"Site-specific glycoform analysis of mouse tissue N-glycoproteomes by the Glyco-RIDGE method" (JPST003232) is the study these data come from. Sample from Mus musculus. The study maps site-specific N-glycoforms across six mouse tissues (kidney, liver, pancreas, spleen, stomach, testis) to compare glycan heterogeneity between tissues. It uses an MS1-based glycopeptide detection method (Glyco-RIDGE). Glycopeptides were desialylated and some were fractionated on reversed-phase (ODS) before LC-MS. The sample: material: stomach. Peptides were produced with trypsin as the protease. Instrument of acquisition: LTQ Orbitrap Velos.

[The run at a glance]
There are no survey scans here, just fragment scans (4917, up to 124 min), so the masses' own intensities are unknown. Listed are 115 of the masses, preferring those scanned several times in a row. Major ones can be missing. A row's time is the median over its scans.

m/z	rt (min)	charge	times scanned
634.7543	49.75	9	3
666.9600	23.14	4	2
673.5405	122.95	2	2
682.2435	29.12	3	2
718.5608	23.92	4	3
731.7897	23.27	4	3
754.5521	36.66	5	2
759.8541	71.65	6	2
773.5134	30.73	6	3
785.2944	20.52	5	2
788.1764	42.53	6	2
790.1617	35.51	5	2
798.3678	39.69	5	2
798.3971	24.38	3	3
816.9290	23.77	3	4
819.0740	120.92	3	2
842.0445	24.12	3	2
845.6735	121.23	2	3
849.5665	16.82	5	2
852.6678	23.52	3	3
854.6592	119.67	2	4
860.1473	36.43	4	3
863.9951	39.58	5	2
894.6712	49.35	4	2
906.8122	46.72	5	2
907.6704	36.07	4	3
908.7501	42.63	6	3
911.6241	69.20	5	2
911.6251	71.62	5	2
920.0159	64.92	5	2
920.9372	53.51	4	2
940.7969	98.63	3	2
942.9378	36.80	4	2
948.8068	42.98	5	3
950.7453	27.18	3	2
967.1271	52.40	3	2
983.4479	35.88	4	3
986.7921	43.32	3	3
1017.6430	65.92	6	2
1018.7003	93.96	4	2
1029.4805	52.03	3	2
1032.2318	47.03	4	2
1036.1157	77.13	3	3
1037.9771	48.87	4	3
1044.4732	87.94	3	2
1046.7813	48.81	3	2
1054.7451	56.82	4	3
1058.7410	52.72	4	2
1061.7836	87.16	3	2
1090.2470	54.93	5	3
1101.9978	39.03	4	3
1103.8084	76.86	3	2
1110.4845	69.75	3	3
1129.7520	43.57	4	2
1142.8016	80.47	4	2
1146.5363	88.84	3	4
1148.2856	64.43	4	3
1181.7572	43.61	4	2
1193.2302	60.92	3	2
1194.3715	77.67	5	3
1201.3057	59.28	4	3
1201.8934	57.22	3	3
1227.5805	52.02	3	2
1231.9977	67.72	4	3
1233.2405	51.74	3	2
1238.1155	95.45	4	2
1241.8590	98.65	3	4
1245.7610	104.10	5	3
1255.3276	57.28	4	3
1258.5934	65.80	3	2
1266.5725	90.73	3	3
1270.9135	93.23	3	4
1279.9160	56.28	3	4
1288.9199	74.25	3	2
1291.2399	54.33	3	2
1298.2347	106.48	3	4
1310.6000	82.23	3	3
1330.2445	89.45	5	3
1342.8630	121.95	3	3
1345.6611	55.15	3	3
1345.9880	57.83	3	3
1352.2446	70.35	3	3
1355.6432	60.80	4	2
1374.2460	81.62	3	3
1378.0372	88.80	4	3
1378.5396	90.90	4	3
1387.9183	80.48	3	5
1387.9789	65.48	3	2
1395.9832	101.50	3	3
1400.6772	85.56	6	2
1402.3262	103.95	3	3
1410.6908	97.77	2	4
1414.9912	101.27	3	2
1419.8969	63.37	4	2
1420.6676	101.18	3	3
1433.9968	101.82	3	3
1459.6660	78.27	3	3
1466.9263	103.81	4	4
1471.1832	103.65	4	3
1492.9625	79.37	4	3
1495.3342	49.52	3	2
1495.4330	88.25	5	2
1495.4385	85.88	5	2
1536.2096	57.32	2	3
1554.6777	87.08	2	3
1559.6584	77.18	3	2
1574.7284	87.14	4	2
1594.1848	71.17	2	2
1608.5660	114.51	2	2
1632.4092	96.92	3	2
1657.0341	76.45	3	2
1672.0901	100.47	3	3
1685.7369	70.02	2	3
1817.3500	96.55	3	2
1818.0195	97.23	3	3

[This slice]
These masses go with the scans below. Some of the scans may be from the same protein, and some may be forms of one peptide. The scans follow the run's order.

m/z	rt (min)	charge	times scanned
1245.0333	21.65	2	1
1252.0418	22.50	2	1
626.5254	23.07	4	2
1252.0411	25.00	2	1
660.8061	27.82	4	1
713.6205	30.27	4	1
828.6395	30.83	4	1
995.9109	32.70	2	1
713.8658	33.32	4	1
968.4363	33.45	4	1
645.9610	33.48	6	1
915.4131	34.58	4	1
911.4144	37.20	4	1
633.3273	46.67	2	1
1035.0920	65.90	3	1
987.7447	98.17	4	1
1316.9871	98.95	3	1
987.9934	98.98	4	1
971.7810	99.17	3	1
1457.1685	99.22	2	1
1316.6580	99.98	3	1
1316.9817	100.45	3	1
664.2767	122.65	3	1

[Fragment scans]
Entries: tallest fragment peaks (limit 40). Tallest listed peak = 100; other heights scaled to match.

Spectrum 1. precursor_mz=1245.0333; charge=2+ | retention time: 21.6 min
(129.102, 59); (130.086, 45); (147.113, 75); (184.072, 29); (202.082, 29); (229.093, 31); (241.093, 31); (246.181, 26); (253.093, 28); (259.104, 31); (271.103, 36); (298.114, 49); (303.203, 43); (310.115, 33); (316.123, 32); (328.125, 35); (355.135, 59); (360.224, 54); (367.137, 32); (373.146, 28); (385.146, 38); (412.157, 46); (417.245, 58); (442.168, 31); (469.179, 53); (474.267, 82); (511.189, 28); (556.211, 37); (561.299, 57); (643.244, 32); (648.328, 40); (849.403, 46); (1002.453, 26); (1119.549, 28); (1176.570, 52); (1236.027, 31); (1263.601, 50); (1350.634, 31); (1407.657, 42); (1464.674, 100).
Peak labels: 147.113: y1+, 246.181: y2+, 303.203: y3+, 360.224: y4+, 417.245: y5+, 474.267: y6+, 561.299: y7+, 648.328: y8+, 849.403: y11+, 1119.549: y14+, 1176.570: y15+, 1263.601: y16+, 1350.634: y17+, 1407.657: y18+, 1464.674: y19+, 202.082: b3+, 259.104: b4+, 316.123: b5+, 373.146: b6+, 129.102: y1-H2O+, 130.086: y1-NH3+, 184.072: b3-H2O+, 241.093: b4-H2O+, 298.114: b5-H2O+, 355.135: b6-H2O+, 412.157: b7-H2O+, 469.179: b8-H2O+, 556.211: b9-H2O+, 643.244: b10-H2O+, 1236.027: precursor-H2O++, 229.093: internal GGGG
Putative peptide: GGSGGGGGSSGGSYGGSSGGGRGGSSSGGGGVK 99%

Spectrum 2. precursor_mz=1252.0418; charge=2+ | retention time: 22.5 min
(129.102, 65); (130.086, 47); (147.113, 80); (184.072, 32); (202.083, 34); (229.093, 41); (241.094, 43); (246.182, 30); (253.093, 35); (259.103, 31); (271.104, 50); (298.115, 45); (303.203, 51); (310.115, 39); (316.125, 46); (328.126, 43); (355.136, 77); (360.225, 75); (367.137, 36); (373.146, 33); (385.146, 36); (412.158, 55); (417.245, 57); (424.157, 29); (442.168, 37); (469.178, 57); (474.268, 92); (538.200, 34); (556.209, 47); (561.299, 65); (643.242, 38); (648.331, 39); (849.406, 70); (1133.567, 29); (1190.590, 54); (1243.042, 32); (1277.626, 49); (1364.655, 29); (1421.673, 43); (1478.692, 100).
Relative to scan 1, this peptide measures about 14.02 Da heavier. Recurring here: that scan's y2+, y3+, y4+, y5+, y6+, y7+, y8+ and y11+. Moved by the same mass: scan 1's y14+ to 1133.567, y15+ to 1190.590, y16+ to 1277.626, y17+ to 1364.655, y18+ to 1421.673.
Peak labels: 147.113: y1+, 246.182: y2+, 303.203: y3+, 360.225: y4+, 417.245: y5+, 474.268: y6+, 561.299: y7+, 648.331: y8+, 849.406: y11+, 1133.567: y14+, 1190.590: y15+, 1277.626: y16+, 1364.655: y17+, 1421.673: y18+, 1478.692: y19+, 202.083: b3+, 259.103: b4+, 316.125: b5+, 373.146: b6+, 129.102: y1-H2O+, 130.086: y1-NH3+, 184.072: b3-H2O+, 241.094: b4-H2O+, 298.115: b5-H2O+, 355.136: b6-H2O+, 412.158: b7-H2O+, 469.178: b8-H2O+, 556.209: b9-H2O+, 643.242: b10-H2O+, 1243.042: precursor-H2O++, 229.093: internal GGGG
Putative peptide: GGSGGGGGSSGGSYGGSSGGGR[Methyl]GGSSSGGGGVK 85%

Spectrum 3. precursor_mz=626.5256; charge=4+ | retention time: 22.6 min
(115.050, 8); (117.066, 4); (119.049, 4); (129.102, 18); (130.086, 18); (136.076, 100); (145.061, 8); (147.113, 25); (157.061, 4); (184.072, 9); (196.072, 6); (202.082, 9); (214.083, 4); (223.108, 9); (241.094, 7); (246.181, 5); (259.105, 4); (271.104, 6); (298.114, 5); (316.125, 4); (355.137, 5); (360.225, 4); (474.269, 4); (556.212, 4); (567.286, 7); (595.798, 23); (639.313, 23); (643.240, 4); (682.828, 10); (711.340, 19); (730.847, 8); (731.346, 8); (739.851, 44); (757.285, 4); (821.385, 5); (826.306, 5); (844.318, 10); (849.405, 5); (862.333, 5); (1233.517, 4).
The same neutral mass as scan 2, at another charge and at about the same time. The peaks in common include that scan's b3+, b4+, b5+, y1+, y2+, y4+, y6+ and y11+.
Peak labels: 147.113: y1+, 246.181: y2+, 360.225: y4+, 474.269: y6+, 849.405: y11+, 567.286: y14++, 595.798: y15++, 639.313: y16++, 682.828: y17++, 711.340: y18++, 739.851: y19++, 821.385: y20++, 115.050: b2+, 202.082: b3+, 259.105: b4+, 316.125: b5+, 862.333: b13+, 129.102: y1-H2O+, 130.086: y1-NH3+, 730.847: y19-H2O++, 184.072: b3-H2O+, 241.094: b4-H2O+, 298.114: b5-H2O+, 355.137: b6-H2O+, 556.212: b9-H2O+, 643.240: b10-H2O+, 757.285: b12-H2O+, 844.318: b13-H2O+, 117.066: internal GS-CO, 145.061: internal GS, 136.076: Imm-Y, 731.346: y19-H2O++ isotope
Putative peptide: GGSGGGGGSSGGSYGGSSGGGR[Methyl]GGSSSGGGGVK 85%

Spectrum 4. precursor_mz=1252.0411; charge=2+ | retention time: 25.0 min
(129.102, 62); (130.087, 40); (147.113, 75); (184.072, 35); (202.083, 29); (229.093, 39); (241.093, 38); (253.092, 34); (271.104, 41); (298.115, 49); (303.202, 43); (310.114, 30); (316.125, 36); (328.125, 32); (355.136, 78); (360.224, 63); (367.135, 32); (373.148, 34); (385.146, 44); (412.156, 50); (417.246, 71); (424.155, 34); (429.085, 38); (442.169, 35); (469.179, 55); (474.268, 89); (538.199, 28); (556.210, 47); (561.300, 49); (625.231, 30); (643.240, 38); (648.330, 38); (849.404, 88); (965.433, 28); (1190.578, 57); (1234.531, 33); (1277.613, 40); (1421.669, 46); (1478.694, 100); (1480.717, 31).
The same precursor as scan 2, but 2 min later. The peaks in common include that scan's y6+, y7+, y8+, y11+, y15+, y16+, y18+ and y19+.
Peak labels: 147.113: y1+, 303.202: y3+, 360.224: y4+, 417.246: y5+, 474.268: y6+, 561.300: y7+, 648.330: y8+, 849.404: y11+, 1190.578: y15+, 1277.613: y16+, 1421.669: y18+, 1478.694: y19+, 965.433: y24++, 202.083: b3+, 316.125: b5+, 373.148: b6+, 129.102: y1-H2O+, 130.087: y1-NH3+, 184.072: b3-H2O+, 241.093: b4-H2O+, 298.115: b5-H2O+, 355.136: b6-H2O+, 412.156: b7-H2O+, 469.179: b8-H2O+, 556.210: b9-H2O+, 643.240: b10-H2O+, 229.093: internal GGGG
Putative peptide: GGSGGGGGSSGGSYGGSSGGGR[Methyl]GGSSSGGGGVK 80%

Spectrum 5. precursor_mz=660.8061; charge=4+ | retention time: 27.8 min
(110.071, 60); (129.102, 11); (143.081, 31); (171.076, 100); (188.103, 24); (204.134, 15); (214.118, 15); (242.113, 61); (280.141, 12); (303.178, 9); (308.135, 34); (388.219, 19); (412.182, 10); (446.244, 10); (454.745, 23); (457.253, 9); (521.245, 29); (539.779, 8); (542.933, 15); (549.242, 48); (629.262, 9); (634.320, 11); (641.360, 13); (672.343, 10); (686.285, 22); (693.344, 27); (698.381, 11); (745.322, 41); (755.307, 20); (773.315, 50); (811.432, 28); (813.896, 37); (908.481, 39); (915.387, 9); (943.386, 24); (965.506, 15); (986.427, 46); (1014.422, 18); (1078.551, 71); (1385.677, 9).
Peak labels: 204.134: y2+, 388.219: y4+, 641.360: y7+, 698.381: y8+, 811.432: y9+, 908.481: y10+, 454.745: y10++, 965.506: y11+, 1078.551: y12+, 539.779: y12++, 1385.677: y15+, 693.344: y15++, 813.896: y18++, 542.933: y18+++, 629.262: b6+, 686.285: b7+, 773.315: b8+, 943.386: b10+, 1014.422: b11+, 915.387: b20++, 129.102: y1-H2O+, 214.118: y5-H2O++, 755.307: b8-H2O+, 745.322: a8+, 986.427: a11+, 143.081: internal P[Oxidation]G-CO, 171.076: internal P[Oxidation]G, 242.113: internal P[Oxidation]GA, 308.135: internal P[Oxidation]GH, 412.182: internal P[Oxidation]GAP[Oxidation]G, 549.242: internal P[Oxidation]GAP[Oxidation]GH, 110.071: Imm-H
Putative peptide: GDRGENGSP[Oxidation]GAP[Oxidation]GAP[Oxidation]GHP[Oxidation]GPP[Oxidation]GPVGPSGK 75%

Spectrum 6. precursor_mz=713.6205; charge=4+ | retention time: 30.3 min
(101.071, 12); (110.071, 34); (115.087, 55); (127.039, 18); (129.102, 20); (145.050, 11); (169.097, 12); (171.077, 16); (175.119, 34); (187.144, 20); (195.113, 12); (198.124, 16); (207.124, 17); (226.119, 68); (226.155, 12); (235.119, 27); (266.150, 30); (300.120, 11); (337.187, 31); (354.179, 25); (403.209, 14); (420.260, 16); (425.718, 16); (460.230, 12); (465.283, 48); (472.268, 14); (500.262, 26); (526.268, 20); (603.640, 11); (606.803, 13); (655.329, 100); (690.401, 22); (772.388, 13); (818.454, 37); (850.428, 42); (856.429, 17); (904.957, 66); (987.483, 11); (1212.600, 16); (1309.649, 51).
Peak labels: 175.119: y1+, 850.428: y7+, 425.718: y7++, 987.483: y8+, 1212.600: y10+, 606.803: y10++, 1309.649: y11+, 655.329: y11++, 772.388: y13++, 856.429: y15++, 904.957: y16++, 603.640: y16+++, 226.155: b2+, 465.283: b5+, 818.454: b8+, 337.187: b7-NH3++, 169.097: internal PA, 195.113: internal PP, 198.124: internal PQ-CO, 207.124: internal PH-CO, 226.119: internal PQ, 235.119: internal PH, 266.150: internal PPA, 354.179: internal PQQ, 403.209: internal PAPH, 460.230: internal HPPQ, 500.262: internal PPAPH, 101.071: Imm-Q, 110.071: Imm-H
Putative peptide: KPPAAPQQPQPPAPHPPQHPQNQAHR 90%

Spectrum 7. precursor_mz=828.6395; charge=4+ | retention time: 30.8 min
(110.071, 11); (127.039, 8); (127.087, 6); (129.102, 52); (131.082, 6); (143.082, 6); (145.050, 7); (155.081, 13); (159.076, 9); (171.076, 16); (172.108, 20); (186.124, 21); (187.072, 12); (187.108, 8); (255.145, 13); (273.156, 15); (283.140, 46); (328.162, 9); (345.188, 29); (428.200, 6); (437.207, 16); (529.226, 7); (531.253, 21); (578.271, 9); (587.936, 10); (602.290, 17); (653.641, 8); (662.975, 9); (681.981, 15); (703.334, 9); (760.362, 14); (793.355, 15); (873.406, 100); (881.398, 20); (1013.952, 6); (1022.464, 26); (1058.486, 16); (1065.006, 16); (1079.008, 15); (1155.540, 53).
Peak labels: 345.188: y3+, 531.253: y5+, 602.290: y6+, 703.334: y7+, 760.362: y8+, 873.406: y9+, 437.207: y9++, 1058.486: y11+, 1155.540: y12+, 578.271: y12++, 187.072: b2+, 881.398: b19++, 587.936: b19+++, 662.975: b21+++, 1022.464: b22++, 681.981: b22+++, 1079.008: b23++, 328.162: y3-NH3+, 428.200: y9-H2O++, 1013.952: b22-NH3++, 159.076: a2+, 127.087: internal GP-CO, 143.082: internal P[Oxidation]G-CO, 155.081: internal GP, 171.076: internal P[Oxidation]G, 186.124: internal GK, 255.145: internal SGK-H2O, 273.156: internal SGK, 283.140: internal GPQ, 529.226: internal P[Oxidation]GTAGE, 110.071: Imm-H
Putative peptide: GESGKP[Oxidation]GASGHNGERGPP[Oxidation]GPQGLPGQP[Oxidation]GTAGEP[Oxidation]GR 35%

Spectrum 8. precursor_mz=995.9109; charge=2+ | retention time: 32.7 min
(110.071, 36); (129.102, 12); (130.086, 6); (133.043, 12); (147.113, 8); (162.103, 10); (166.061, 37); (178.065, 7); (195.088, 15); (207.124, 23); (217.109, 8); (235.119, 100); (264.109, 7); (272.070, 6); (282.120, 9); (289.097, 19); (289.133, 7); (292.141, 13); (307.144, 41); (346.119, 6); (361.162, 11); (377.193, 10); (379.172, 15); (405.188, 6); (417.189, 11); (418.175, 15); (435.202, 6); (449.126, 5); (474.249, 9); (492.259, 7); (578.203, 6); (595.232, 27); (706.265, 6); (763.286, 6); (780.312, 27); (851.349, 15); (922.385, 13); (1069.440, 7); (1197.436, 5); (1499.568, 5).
Peak labels: 147.113: y1+, 307.144: y2+, 435.202: y3+, 595.232: y4+, 780.312: y6+, 851.349: y7+, 922.385: y8+, 1197.436: y10+, 1499.568: y13+, 235.119: b2+, 292.141: b3+, 379.172: b4+, 492.259: b5+, 1069.440: b10+, 129.102: y1-H2O+, 130.086: y1-NH3+, 289.133: y2-H2O+, 417.189: y3-H2O+, 418.175: y3-NH3+, 578.203: y4-NH3+, 706.265: y5-NH3+, 763.286: y6-NH3+, 217.109: b2-H2O+, 361.162: b4-H2O+, 474.249: b5-H2O+, 207.124: a2+, 195.088: internal HG, 264.109: internal HGS-H2O, 282.120: internal HGS, 289.097: internal QC[Carbamidomethyl], 346.119: internal GQC[Carbamidomethyl], 449.126: internal C[Carbamidomethyl]QC[Carbamidomethyl], 110.071: Imm-H, 133.043: Imm-C(cam)
Putative peptide: PHGSISSQC[Carbamidomethyl]DAAGQC[Carbamidomethyl]QC[Carbamidomethyl]K 99%

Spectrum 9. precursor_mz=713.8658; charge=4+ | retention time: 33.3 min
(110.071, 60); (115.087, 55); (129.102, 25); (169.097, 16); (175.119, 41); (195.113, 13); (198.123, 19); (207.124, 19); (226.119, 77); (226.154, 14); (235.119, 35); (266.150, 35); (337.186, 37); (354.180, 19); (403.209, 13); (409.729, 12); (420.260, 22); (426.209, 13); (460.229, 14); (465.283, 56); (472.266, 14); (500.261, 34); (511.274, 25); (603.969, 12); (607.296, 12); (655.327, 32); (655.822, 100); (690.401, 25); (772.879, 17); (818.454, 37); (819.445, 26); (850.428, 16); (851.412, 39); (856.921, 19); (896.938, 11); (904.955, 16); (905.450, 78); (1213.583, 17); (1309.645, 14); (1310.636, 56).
Relative to scan 6, this peptide measures about 0.98 Da heavier. Shared peaks include that scan's b2+, b5+, b8+ and y1+. Shifted by that mass, divided by the ion's charge: that scan's y7+ to 851.412, y7++ to 426.209, y10+ to 1213.583, y10++ to 607.296, y11+ to 1310.636.
Peak labels: 175.119: y1+, 511.274: y4+, 851.412: y7+, 426.209: y7++, 1213.583: y10+, 607.296: y10++, 1310.636: y11+, 655.822: y11++, 772.879: y13++, 856.921: y15++, 905.450: y16++, 603.969: y16+++, 226.154: b2+, 465.283: b5+, 690.401: b7+, 818.454: b8+, 409.729: b8++, 896.938: y16-NH3++, 337.186: b7-NH3++, 169.097: internal PA, 195.113: internal PP, 198.123: internal PQ-CO, 207.124: internal PH-CO, 226.119: internal PQ, 235.119: internal PH, 266.150: internal PPA, 354.180: internal PQQ, 403.209: internal PAPH, 460.229: internal HPPQ, 500.261: internal PPAPH, 110.071: Imm-H
Putative peptide: KPPAAPQQPQPPAPHPPQHPQN[Deamidated]QAHR 75% / KPPAAPQQPQPPAPHPPQHPQ[Deamidated]NQAHR 10%
The doubt is over which residue is modified.

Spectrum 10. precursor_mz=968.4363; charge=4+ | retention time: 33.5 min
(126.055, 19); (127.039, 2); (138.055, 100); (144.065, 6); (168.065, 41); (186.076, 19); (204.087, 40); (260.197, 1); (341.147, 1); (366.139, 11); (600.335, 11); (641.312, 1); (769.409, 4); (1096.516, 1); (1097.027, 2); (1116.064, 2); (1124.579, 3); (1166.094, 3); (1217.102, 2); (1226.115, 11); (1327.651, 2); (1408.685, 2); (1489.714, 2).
Peak labels: 260.197: y2+, 600.335: y6+, 641.312: b5+, 769.409: b6+, 138.055: oxonium HexNAc fragment, 144.065: oxonium HexNAc fragment, 168.065: oxonium HexNAc-2H2O, 186.076: oxonium HexNAc-H2O, 204.087: oxonium HexNAc, 366.139: oxonium HexHexNAc, 1124.579: Y0++, 1226.115: Y1++, 1327.651: Y2++, 1408.685: Y3++, 1489.714: Y4++, 341.147: internal PGAD
Putative peptide: SRYPHKPEIN[Glycan:HexNAc4Hex5]STTHPGADLK 90%

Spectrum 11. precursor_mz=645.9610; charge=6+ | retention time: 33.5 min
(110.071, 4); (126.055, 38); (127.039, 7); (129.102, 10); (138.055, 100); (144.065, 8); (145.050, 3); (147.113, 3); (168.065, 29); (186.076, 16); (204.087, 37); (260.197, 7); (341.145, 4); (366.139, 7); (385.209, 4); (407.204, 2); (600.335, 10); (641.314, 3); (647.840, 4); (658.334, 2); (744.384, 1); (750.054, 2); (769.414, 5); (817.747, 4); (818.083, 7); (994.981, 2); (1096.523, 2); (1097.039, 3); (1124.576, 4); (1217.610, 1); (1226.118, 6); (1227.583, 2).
Peak labels: 147.113: y1+, 260.197: y2+, 600.335: y6+, 407.204: b3+, 641.314: b5+, 769.414: b6+, 385.209: b6++, 994.981: b18++, 129.102: y1-H2O+, 138.055: oxonium HexNAc fragment, 144.065: oxonium HexNAc fragment, 168.065: oxonium HexNAc-2H2O, 186.076: oxonium HexNAc-H2O, 204.087: oxonium HexNAc, 366.139: oxonium HexHexNAc, 750.054: Y0+++, 817.747: Y1+++, 1124.576: Y0++, 1226.118: Y1++, 341.145: internal PGAD, 110.071: Imm-H, 818.083: Y1+++ isotope
Putative peptide: SRYPHKPEIN[Glycan:HexNAc4Hex5]STTHPGADLK 90%

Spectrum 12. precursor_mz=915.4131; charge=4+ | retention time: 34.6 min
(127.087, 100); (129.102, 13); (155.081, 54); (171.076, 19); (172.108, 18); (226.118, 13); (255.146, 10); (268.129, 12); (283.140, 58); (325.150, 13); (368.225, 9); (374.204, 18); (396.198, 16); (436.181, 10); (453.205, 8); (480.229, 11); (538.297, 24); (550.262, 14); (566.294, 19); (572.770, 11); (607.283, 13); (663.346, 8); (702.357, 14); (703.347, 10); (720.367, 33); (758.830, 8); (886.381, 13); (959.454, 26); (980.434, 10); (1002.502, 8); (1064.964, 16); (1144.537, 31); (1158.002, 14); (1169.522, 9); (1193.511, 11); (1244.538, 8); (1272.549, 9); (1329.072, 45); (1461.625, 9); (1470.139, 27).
Peak labels: 374.204: y4+, 959.454: y10+, 480.229: y10++, 1144.537: y12+, 572.770: y12++, 758.830: y16++, 1064.964: y22++, 1158.002: y24++, 1193.511: y25++, 1272.549: y27++, 1329.072: y28++, 886.381: y28+++, 1470.139: y31++, 980.434: y31+++, 155.081: b2+, 268.129: b3+, 325.150: b4+, 550.262: b6+, 607.283: b7+, 720.367: b8+, 1002.502: b11+, 129.102: y1-H2O+, 1461.625: y31-NH3++, 702.357: b8-H2O+, 703.347: b8-NH3+, 127.087: a2+, 171.076: internal P[Oxidation]G, 226.118: internal PQ, 283.140: internal GPQ, 453.205: internal P[Oxidation]GPQG, 566.294: internal P[Oxidation]GPQGL
Putative peptide: GPP[Oxidation]GPQGLPGQP[Oxidation]GTAGEP[Oxidation]GRDGNP[Oxidation]GSDGQP[Oxidation]GRDGSP[Oxidation]GGK 35%

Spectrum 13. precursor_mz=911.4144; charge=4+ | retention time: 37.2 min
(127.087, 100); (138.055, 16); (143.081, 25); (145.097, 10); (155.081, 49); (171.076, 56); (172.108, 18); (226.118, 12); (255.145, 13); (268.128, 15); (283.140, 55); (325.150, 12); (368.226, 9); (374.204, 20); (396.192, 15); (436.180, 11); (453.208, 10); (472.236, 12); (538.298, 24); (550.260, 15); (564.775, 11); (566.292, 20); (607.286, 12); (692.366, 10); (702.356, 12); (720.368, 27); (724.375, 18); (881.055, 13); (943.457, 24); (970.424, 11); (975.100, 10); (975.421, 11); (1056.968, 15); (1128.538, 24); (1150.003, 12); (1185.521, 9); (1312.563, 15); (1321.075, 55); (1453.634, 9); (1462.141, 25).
Peak labels: 374.204: y4+, 943.457: y10+, 472.236: y10++, 1128.538: y12+, 564.775: y12++, 1056.968: y22++, 1150.003: y24++, 1185.521: y25++, 1321.075: y28++, 881.055: y28+++, 1462.141: y31++, 975.100: y31+++, 155.081: b2+, 268.128: b3+, 325.150: b4+, 550.260: b6+, 607.286: b7+, 720.368: b8+, 1453.634: y31-NH3++, 702.356: b8-H2O+, 127.087: a2+, 143.081: internal P[Oxidation]G-CO, 171.076: internal P[Oxidation]G, 226.118: internal PQ, 283.140: internal GPQ, 453.208: internal P[Oxidation]GPQG, 566.292: internal P[Oxidation]GPQGL
Putative peptide: GPP[Oxidation]GPQGLPGQP[Oxidation]GTAGEP[Oxidation]GRDGNP[Oxidation]GSDGQPGRDGSP[Oxidation]GGK 35%

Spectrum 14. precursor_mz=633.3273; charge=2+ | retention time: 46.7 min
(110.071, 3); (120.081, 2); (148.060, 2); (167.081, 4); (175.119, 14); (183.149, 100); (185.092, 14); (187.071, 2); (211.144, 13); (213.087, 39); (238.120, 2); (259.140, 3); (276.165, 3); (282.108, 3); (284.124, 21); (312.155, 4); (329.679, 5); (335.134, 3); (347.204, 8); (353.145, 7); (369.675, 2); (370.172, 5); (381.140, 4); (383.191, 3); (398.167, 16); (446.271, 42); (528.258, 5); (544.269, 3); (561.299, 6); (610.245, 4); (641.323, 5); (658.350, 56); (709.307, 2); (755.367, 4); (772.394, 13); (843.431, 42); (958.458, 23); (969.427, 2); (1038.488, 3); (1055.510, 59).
Peak labels: 175.119: y1+, 276.165: y2+, 347.204: y3+, 446.271: y4+, 561.299: y5+, 658.350: y6+, 329.679: y6++, 772.394: y7+, 843.431: y8+, 958.458: y9+, 1055.510: y10+, 528.258: y10++, 211.144: b2+, 259.140: y2-NH3+, 544.269: y5-NH3+, 641.323: y6-NH3+, 755.367: y7-NH3+, 1038.488: y10-NH3+, 183.149: a2+, 185.092: internal PD-CO, 187.071: internal DA, 213.087: internal PD, 284.124: internal PDA, 312.155: internal PDV, 383.191: internal PDVA, 398.167: internal PDAN, 610.245: internal PDANPD
Putative peptide: PIPDANPDVATR 99%

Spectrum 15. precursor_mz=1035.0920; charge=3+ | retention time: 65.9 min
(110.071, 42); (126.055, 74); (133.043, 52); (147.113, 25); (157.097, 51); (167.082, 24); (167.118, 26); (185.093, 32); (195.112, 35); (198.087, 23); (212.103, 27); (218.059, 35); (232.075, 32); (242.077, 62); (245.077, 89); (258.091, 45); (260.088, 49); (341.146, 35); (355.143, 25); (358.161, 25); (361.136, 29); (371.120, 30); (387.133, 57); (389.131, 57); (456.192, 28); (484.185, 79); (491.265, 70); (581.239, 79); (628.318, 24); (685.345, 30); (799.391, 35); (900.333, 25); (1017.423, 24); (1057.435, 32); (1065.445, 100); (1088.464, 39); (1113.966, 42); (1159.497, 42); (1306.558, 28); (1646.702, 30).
Peak labels: 147.113: y1+, 491.265: y4+, 628.318: y5+, 685.345: y6+, 799.391: y7+, 1088.464: y9+, 1159.497: y10+, 1306.558: y11+, 1646.702: y14+, 1065.445: y18++, 1113.966: y19++, 260.088: b3+, 389.131: b4+, 242.077: b3-H2O+, 371.120: b4-H2O+, 361.136: a4+, 157.097: internal SP-CO, 167.082: internal SP-H2O, 167.118: internal PP-CO, 185.093: internal SP, 195.112: internal PP, 212.103: internal PN, 218.059: internal GC[Carbamidomethyl], 232.075: internal C[Carbamidomethyl]A, 245.077: internal DE, 258.091: internal PC[Carbamidomethyl], 341.146: internal EPN, 355.143: internal PPC[Carbamidomethyl], 358.161: internal DEL, 387.133: internal PC[Carbamidomethyl]E, 484.185: internal PPC[Carbamidomethyl]E, 581.239: internal PPPC[Carbamidomethyl]E, 110.071: Imm-H, 133.043: Imm-C(cam)
Putative peptide: GSDELGC[Carbamidomethyl]ASPPPC[Carbamidomethyl]EPNEFAC[Carbamidomethyl]ENGHC[Carbamidomethyl]ALK 90%

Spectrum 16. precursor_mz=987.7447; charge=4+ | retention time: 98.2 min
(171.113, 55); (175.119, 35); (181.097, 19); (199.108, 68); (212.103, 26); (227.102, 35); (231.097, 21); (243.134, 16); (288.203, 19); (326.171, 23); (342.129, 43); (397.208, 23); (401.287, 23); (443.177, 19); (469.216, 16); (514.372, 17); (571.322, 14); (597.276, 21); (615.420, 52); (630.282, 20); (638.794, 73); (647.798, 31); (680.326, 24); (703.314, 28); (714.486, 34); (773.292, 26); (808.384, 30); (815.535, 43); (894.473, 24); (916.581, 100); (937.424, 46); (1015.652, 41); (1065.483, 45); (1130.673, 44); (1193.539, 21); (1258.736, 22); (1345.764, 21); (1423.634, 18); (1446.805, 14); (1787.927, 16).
Peak labels: 175.119: y1+, 288.203: y2+, 401.287: y3+, 514.372: y4+, 615.420: y5+, 714.486: y6+, 815.535: y7+, 916.581: y8+, 1015.652: y9+, 1130.673: y10+, 1258.736: y11+, 1345.764: y12+, 1446.805: y13+, 1787.927: y16+, 894.473: y16++, 326.171: b3+, 680.326: b6+, 808.384: b7+, 937.424: b8+, 1065.483: b9+, 1193.539: b10+, 1423.634: b12+, 171.113: internal PT-CO, 181.097: internal PT-H2O, 199.108: internal PT, 227.102: internal PE, 231.097: internal TE, 243.134: internal LE, 342.129: internal PED, 397.208: internal PTPT, 443.177: internal TPED
Putative peptide: VPEPEQQEQQTEVLEPTPTPEDTSQDVTTVTLLLR 99%

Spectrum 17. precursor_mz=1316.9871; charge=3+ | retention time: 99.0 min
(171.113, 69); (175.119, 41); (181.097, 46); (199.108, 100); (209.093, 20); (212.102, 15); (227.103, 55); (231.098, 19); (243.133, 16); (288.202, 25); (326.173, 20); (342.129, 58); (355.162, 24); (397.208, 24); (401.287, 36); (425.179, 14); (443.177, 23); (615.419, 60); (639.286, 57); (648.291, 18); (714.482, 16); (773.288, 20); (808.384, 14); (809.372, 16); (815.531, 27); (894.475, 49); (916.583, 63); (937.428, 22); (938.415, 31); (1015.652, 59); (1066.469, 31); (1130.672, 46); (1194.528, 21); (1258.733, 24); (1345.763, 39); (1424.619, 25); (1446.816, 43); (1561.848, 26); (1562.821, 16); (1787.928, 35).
Peak labels: 175.119: y1+, 288.202: y2+, 401.287: y3+, 615.419: y5+, 714.482: y6+, 815.531: y7+, 916.583: y8+, 1015.652: y9+, 1130.672: y10+, 1258.733: y11+, 1345.763: y12+, 1446.816: y13+, 1561.848: y14+, 1787.928: y16+, 894.475: y16++, 326.173: b3+, 808.384: b7+, 937.428: b8+, 1066.469: b9+, 1194.528: b10+, 1424.619: b12+, 171.113: internal PT-CO, 181.097: internal PT-H2O, 199.108: internal PT, 209.093: internal PE-H2O, 227.103: internal PE, 231.098: internal TE, 243.133: internal LE, 342.129: internal PED, 355.162: internal PEQ, 397.208: internal PTPT, 443.177: internal TPED
Putative peptide: VPEPEQQEQ[Deamidated]QTEVLEPTPTPEDTSQDVTTVTLLLR 45% / VPEPEQQ[Deamidated]EQQTEVLEPTPTPEDTSQDVTTVTLLLR 25% / VPEPEQ[Deamidated]QEQQTEVLEPTPTPEDTSQDVTTVTLLLR 20%
The doubt is over which residue is modified.

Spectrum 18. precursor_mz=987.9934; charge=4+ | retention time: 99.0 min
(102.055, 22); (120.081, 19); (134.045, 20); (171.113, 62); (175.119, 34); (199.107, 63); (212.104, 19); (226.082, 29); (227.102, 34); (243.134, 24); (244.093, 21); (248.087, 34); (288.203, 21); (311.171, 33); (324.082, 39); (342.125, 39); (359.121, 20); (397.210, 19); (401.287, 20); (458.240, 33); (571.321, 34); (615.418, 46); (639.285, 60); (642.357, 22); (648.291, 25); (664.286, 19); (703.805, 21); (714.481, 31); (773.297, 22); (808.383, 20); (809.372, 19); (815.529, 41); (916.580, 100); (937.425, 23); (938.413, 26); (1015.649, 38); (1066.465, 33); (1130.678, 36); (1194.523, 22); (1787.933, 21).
Peak labels: 175.119: y1+, 288.203: y2+, 401.287: y3+, 615.418: y5+, 714.481: y6+, 815.529: y7+, 916.580: y8+, 1015.649: y9+, 1130.678: y10+, 1787.933: y16+, 808.383: b7+, 937.425: b8+, 1066.465: b9+, 1194.523: b10+, 397.210: internal PTPT, 102.055: Imm-E
Putative peptide: VPEPEQQEQ[Deamidated]QTEVLEPTPTPEDTSQDVTTVTLLLR 45% / VPEPEQ[Deamidated]QEQQTEVLEPTPTPEDTSQDVTTVTLLLR 20% / VPEPEQQ[Deamidated]EQQTEVLEPTPTPEDTSQDVTTVTLLLR 15%
The doubt is over which residue is modified.

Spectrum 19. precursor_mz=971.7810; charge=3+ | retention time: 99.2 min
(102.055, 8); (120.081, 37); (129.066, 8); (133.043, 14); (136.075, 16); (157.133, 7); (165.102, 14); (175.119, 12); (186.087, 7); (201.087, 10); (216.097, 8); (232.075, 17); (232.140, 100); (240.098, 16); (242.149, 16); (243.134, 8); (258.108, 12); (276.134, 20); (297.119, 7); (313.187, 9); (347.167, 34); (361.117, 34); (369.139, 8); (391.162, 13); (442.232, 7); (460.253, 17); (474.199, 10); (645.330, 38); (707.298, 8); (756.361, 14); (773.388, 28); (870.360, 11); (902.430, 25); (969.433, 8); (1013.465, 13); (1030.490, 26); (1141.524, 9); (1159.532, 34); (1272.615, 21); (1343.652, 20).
Peak labels: 175.119: y1+, 232.140: y2+, 347.167: y3+, 460.253: y4+, 645.330: y6+, 773.388: y7+, 902.430: y8+, 1030.490: y9+, 1159.532: y10+, 1272.615: y11+, 1343.652: y12+, 276.134: b2+, 391.162: b3+, 707.298: b6+, 870.360: b7+, 969.433: b8+, 756.361: y7-NH3+, 1013.465: y9-NH3+, 1141.524: y10-H2O+, 474.199: b4-H2O+, 186.087: internal QG, 201.087: internal AE, 216.097: internal SQ, 232.075: internal C[Carbamidomethyl]A, 240.098: internal EQ-H2O, 242.149: internal LQ, 243.134: internal EL, 258.108: internal EQ, 313.187: internal LQA, 361.117: internal C[Carbamidomethyl]AE, 442.232: internal AELQ, 102.055: Imm-E, 120.081: Imm-F, 133.043: Imm-C(cam), 136.075: Imm-Y
Putative peptide: FQDTSQYVC[Carbamidomethyl]AELQALEQEQGQIDGR 99%

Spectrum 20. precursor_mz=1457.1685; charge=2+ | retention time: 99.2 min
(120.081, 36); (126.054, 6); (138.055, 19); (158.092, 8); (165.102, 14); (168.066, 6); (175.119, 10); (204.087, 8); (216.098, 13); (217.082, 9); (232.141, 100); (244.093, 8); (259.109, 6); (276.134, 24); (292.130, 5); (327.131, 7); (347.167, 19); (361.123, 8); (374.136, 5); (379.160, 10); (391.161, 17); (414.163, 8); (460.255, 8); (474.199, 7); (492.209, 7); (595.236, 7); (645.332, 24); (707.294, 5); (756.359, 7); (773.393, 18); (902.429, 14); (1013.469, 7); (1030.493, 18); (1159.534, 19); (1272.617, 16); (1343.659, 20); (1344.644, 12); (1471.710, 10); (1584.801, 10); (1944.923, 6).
The same neutral mass as scan 19, in a different charge state and at about the same time. The peaks in common include scan 19's y4+, y6+, y7+, y8+, y9+, y10+, y11+ and y12+.
Peak labels: 175.119: y1+, 232.141: y2+, 347.167: y3+, 460.255: y4+, 645.332: y6+, 773.393: y7+, 902.429: y8+, 1030.493: y9+, 1159.534: y10+, 1272.617: y11+, 1343.659: y12+, 1471.710: y13+, 1584.801: y14+, 1944.923: y17+, 276.134: b2+, 391.161: b3+, 492.209: b4+, 707.294: b6+, 158.092: y1-NH3+, 756.359: y7-NH3+, 1013.469: y9-NH3+, 259.109: b2-NH3+, 374.136: b3-NH3+, 474.199: b4-H2O+, 216.098: internal SQ, 217.082: internal DT, 244.093: internal QD, 292.130: internal QY, 379.160: internal SQY, 120.081: Imm-F
Putative peptide: FQDTSQYVC[Carbamidomethyl]AELQALEQEQGQIDGR 99%

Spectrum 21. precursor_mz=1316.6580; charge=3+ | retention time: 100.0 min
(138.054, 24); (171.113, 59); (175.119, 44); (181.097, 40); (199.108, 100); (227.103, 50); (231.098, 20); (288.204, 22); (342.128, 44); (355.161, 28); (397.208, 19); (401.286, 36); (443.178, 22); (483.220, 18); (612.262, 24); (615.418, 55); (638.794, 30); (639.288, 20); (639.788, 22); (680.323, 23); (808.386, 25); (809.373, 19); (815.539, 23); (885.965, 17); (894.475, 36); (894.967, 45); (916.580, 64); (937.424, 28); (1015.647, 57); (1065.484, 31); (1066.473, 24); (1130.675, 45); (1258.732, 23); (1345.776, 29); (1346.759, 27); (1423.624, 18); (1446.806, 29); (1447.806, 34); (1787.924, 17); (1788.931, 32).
The same neutral mass as scan 16, in a different charge state, but 2 min later. The peaks in common include scan 16's y8+, y9+, y10+, y11+, y12+, y13+, y16+ and y16++.
Peak labels: 175.119: y1+, 288.204: y2+, 401.286: y3+, 615.418: y5+, 815.539: y7+, 916.580: y8+, 1015.647: y9+, 1130.675: y10+, 1258.732: y11+, 1345.776: y12+, 1446.806: y13+, 1787.924: y16+, 894.475: y16++, 680.323: b6+, 808.386: b7+, 937.424: b8+, 1065.484: b9+, 1423.624: b12+, 885.965: y16-NH3++, 171.113: internal PT-CO, 181.097: internal PT-H2O, 199.108: internal PT, 227.103: internal PE, 231.098: internal TE, 342.128: internal PED, 355.161: internal PEQ, 397.208: internal PTPT, 443.178: internal TPED, 483.220: internal PEQQ, 612.262: internal PEQQE, 1447.806: y13+ isotope, 1788.931: y16+ isotope
Putative peptide: VPEPEQQEQQTEVLEPTPTPEDTSQDVTTVTLLLR 99%

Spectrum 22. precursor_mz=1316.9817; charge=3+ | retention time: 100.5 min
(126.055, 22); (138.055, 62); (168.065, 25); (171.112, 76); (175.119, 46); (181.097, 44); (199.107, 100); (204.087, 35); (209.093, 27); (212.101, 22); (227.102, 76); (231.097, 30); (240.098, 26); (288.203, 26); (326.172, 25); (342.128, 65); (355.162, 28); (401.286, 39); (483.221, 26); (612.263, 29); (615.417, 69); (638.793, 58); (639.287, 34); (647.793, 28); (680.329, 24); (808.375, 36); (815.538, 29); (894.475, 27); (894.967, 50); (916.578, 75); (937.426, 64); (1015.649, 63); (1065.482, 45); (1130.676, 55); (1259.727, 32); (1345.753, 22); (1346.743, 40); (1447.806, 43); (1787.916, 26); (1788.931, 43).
Compared with scan 21, this peptide measures about 0.97 Da heavier. Shared peaks include that scan's y1+, y2+, y3+, y5+, y7+, y8+, y9+ and y10+. Moved by the same mass, divided by the ion's charge: that scan's y11+ to 1259.727, y12+ to 1346.743, y13+ to 1447.806, y16+ to 1788.931, y16++ to 894.967.
Peak labels: 175.119: y1+, 288.203: y2+, 401.286: y3+, 615.417: y5+, 815.538: y7+, 916.578: y8+, 1015.649: y9+, 1130.676: y10+, 1259.727: y11+, 1346.743: y12+, 1447.806: y13+, 1788.931: y16+, 894.967: y16++, 326.172: b3+, 680.329: b6+, 808.375: b7+, 937.426: b8+, 1065.482: b9+, 171.112: internal PT-CO, 181.097: internal PT-H2O, 199.107: internal PT, 209.093: internal PE-H2O, 227.102: internal PE, 231.097: internal TE, 342.128: internal PED, 355.162: internal PEQ, 483.221: internal PEQQ, 612.263: internal PEQQE
Putative peptide: VPEPEQQEQQTEVLEPTPTPEDTSQ[Deamidated]DVTTVTLLLR 98%

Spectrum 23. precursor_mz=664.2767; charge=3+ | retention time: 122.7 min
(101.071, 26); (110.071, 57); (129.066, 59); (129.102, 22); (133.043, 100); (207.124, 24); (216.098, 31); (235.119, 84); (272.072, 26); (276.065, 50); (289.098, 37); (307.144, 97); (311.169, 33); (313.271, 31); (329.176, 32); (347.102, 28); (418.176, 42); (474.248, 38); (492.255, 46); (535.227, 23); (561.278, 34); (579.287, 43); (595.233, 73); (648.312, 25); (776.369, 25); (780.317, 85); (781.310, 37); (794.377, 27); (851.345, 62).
Same neutral mass as scan 8, in a different charge state, but 90 min later. Shared peaks include that scan's b2+, b5+, y2+, y4+, y6+ and y7+.
Peak labels: 307.144: y2+, 595.233: y4+, 780.317: y6+, 851.345: y7+, 235.119: b2+, 492.255: b5+, 579.287: b6+, 794.377: b8+, 535.227: b10++, 129.102: y1-H2O+, 418.176: y3-NH3+, 474.248: b5-H2O+, 561.278: b6-H2O+, 648.312: b7-H2O+, 776.369: b8-H2O+, 207.124: a2+, 129.066: internal AG, 216.098: internal SQ, 276.065: internal C[Carbamidomethyl]D, 289.098: internal QC[Carbamidomethyl], 347.102: internal C[Carbamidomethyl]DA, 101.071: Imm-Q, 110.071: Imm-H, 133.043: Imm-C(cam)
Putative peptide: PHGSISSQC[Carbamidomethyl]DAAGQC[Carbamidomethyl]QC[Carbamidomethyl]K 98%

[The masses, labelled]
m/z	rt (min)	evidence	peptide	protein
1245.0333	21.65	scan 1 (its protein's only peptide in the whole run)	GGSGGGGGSSGGSYGGSSGGGRGGSSSGGGGVK	Krt1 (or a close relative), a contaminant (rests on one peptide)
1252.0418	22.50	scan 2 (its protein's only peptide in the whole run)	GGSGGGGGSSGGSYGGSSGGGR[Methyl]GGSSSGGGGVK	Krt1 (or a close relative), a contaminant (rests on one peptide)
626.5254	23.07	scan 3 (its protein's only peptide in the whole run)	GGSGGGGGSSGGSYGGSSGGGR[Methyl]GGSSSGGGGVK	Krt1 (or a close relative), a contaminant (rests on one peptide)
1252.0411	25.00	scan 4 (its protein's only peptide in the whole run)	GGSGGGGGSSGGSYGGSSGGGR[Methyl]GGSSSGGGGVK (uncertain)	Krt1 (or a close relative), a contaminant, if the peptide is right (rests on one peptide)
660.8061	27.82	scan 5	GDRGENGSP[Oxidation]GAP[Oxidation]GAP[Oxidation]GHP[Oxidation]GPP[Oxidation]GPVGPSGK (uncertain)	Col3a1, if the peptide is right
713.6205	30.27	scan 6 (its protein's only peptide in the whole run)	KPPAAPQQPQPPAPHPPQHPQNQAHR	Ckap4 (rests on one peptide)
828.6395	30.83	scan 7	GESGKP[Oxidation]GASGHNGERGPP[Oxidation]GPQGLPGQP[Oxidation]GTAGEP[Oxidation]GR (only a guess)	Col3a1, if the peptide is right
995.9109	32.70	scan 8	PHGSISSQC[Carbamidomethyl]DAAGQC[Carbamidomethyl]QC[Carbamidomethyl]K	Hspg2
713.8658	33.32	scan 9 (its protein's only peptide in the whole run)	KPPAAPQQPQPPAPHPPQHPQN[Deamidated]QAHR (site uncertain)	Ckap4 (rests on one peptide)
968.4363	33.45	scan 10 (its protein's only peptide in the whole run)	SRYPHKPEIN[Glycan:HexNAc4Hex5]STTHPGADLK	F2 (rests on one peptide)
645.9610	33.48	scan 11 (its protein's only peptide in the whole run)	SRYPHKPEIN[Glycan:HexNAc4Hex5]STTHPGADLK	F2 (rests on one peptide)
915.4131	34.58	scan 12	GPP[Oxidation]GPQGLPGQP[Oxidation]GTAGEP[Oxidation]GRDGNP[Oxidation]GSDGQP[Oxidation]GRDGSP[Oxidation]GGK (only a guess)	Col3a1, if the peptide is right
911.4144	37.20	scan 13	GPP[Oxidation]GPQGLPGQP[Oxidation]GTAGEP[Oxidation]GRDGNP[Oxidation]GSDGQPGRDGSP[Oxidation]GGK (only a guess)	Col3a1, if the peptide is right
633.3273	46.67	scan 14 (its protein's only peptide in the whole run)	PIPDANPDVATR	Cdkn1c (rests on one peptide)
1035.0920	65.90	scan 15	GSDELGC[Carbamidomethyl]ASPPPC[Carbamidomethyl]EPNEFAC[Carbamidomethyl]ENGHC[Carbamidomethyl]ALK	Hspg2
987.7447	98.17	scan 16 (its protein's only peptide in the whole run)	VPEPEQQEQQTEVLEPTPTPEDTSQDVTTVTLLLR	Smtn (rests on one peptide)
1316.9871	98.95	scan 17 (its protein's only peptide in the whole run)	VPEPEQQEQ[Deamidated]QTEVLEPTPTPEDTSQDVTTVTLLLR (site uncertain)	Smtn (rests on one peptide)
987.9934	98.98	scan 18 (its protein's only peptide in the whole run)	VPEPEQQEQ[Deamidated]QTEVLEPTPTPEDTSQDVTTVTLLLR (only a guess)	Smtn, if the peptide is right (rests on one peptide)
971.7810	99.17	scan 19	FQDTSQYVC[Carbamidomethyl]AELQALEQEQGQIDGR	Ehbp1l1
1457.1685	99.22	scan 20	FQDTSQYVC[Carbamidomethyl]AELQALEQEQGQIDGR	Ehbp1l1
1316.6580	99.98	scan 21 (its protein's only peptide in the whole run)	VPEPEQQEQQTEVLEPTPTPEDTSQDVTTVTLLLR	Smtn (rests on one peptide)
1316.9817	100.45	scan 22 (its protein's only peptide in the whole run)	VPEPEQQEQQTEVLEPTPTPEDTSQ[Deamidated]DVTTVTLLLR	Smtn (rests on one peptide)
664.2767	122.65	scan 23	PHGSISSQC[Carbamidomethyl]DAAGQC[Carbamidomethyl]QC[Carbamidomethyl]K	Hspg2

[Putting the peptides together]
- Scans 8, 15 and 23: 2 peptides of Basement membrane-specific heparan sulfate proteoglycan core protein (Hspg2, E9PZ16). These scans cover residues 313-340 and 1279-1296 of its 4383 residues.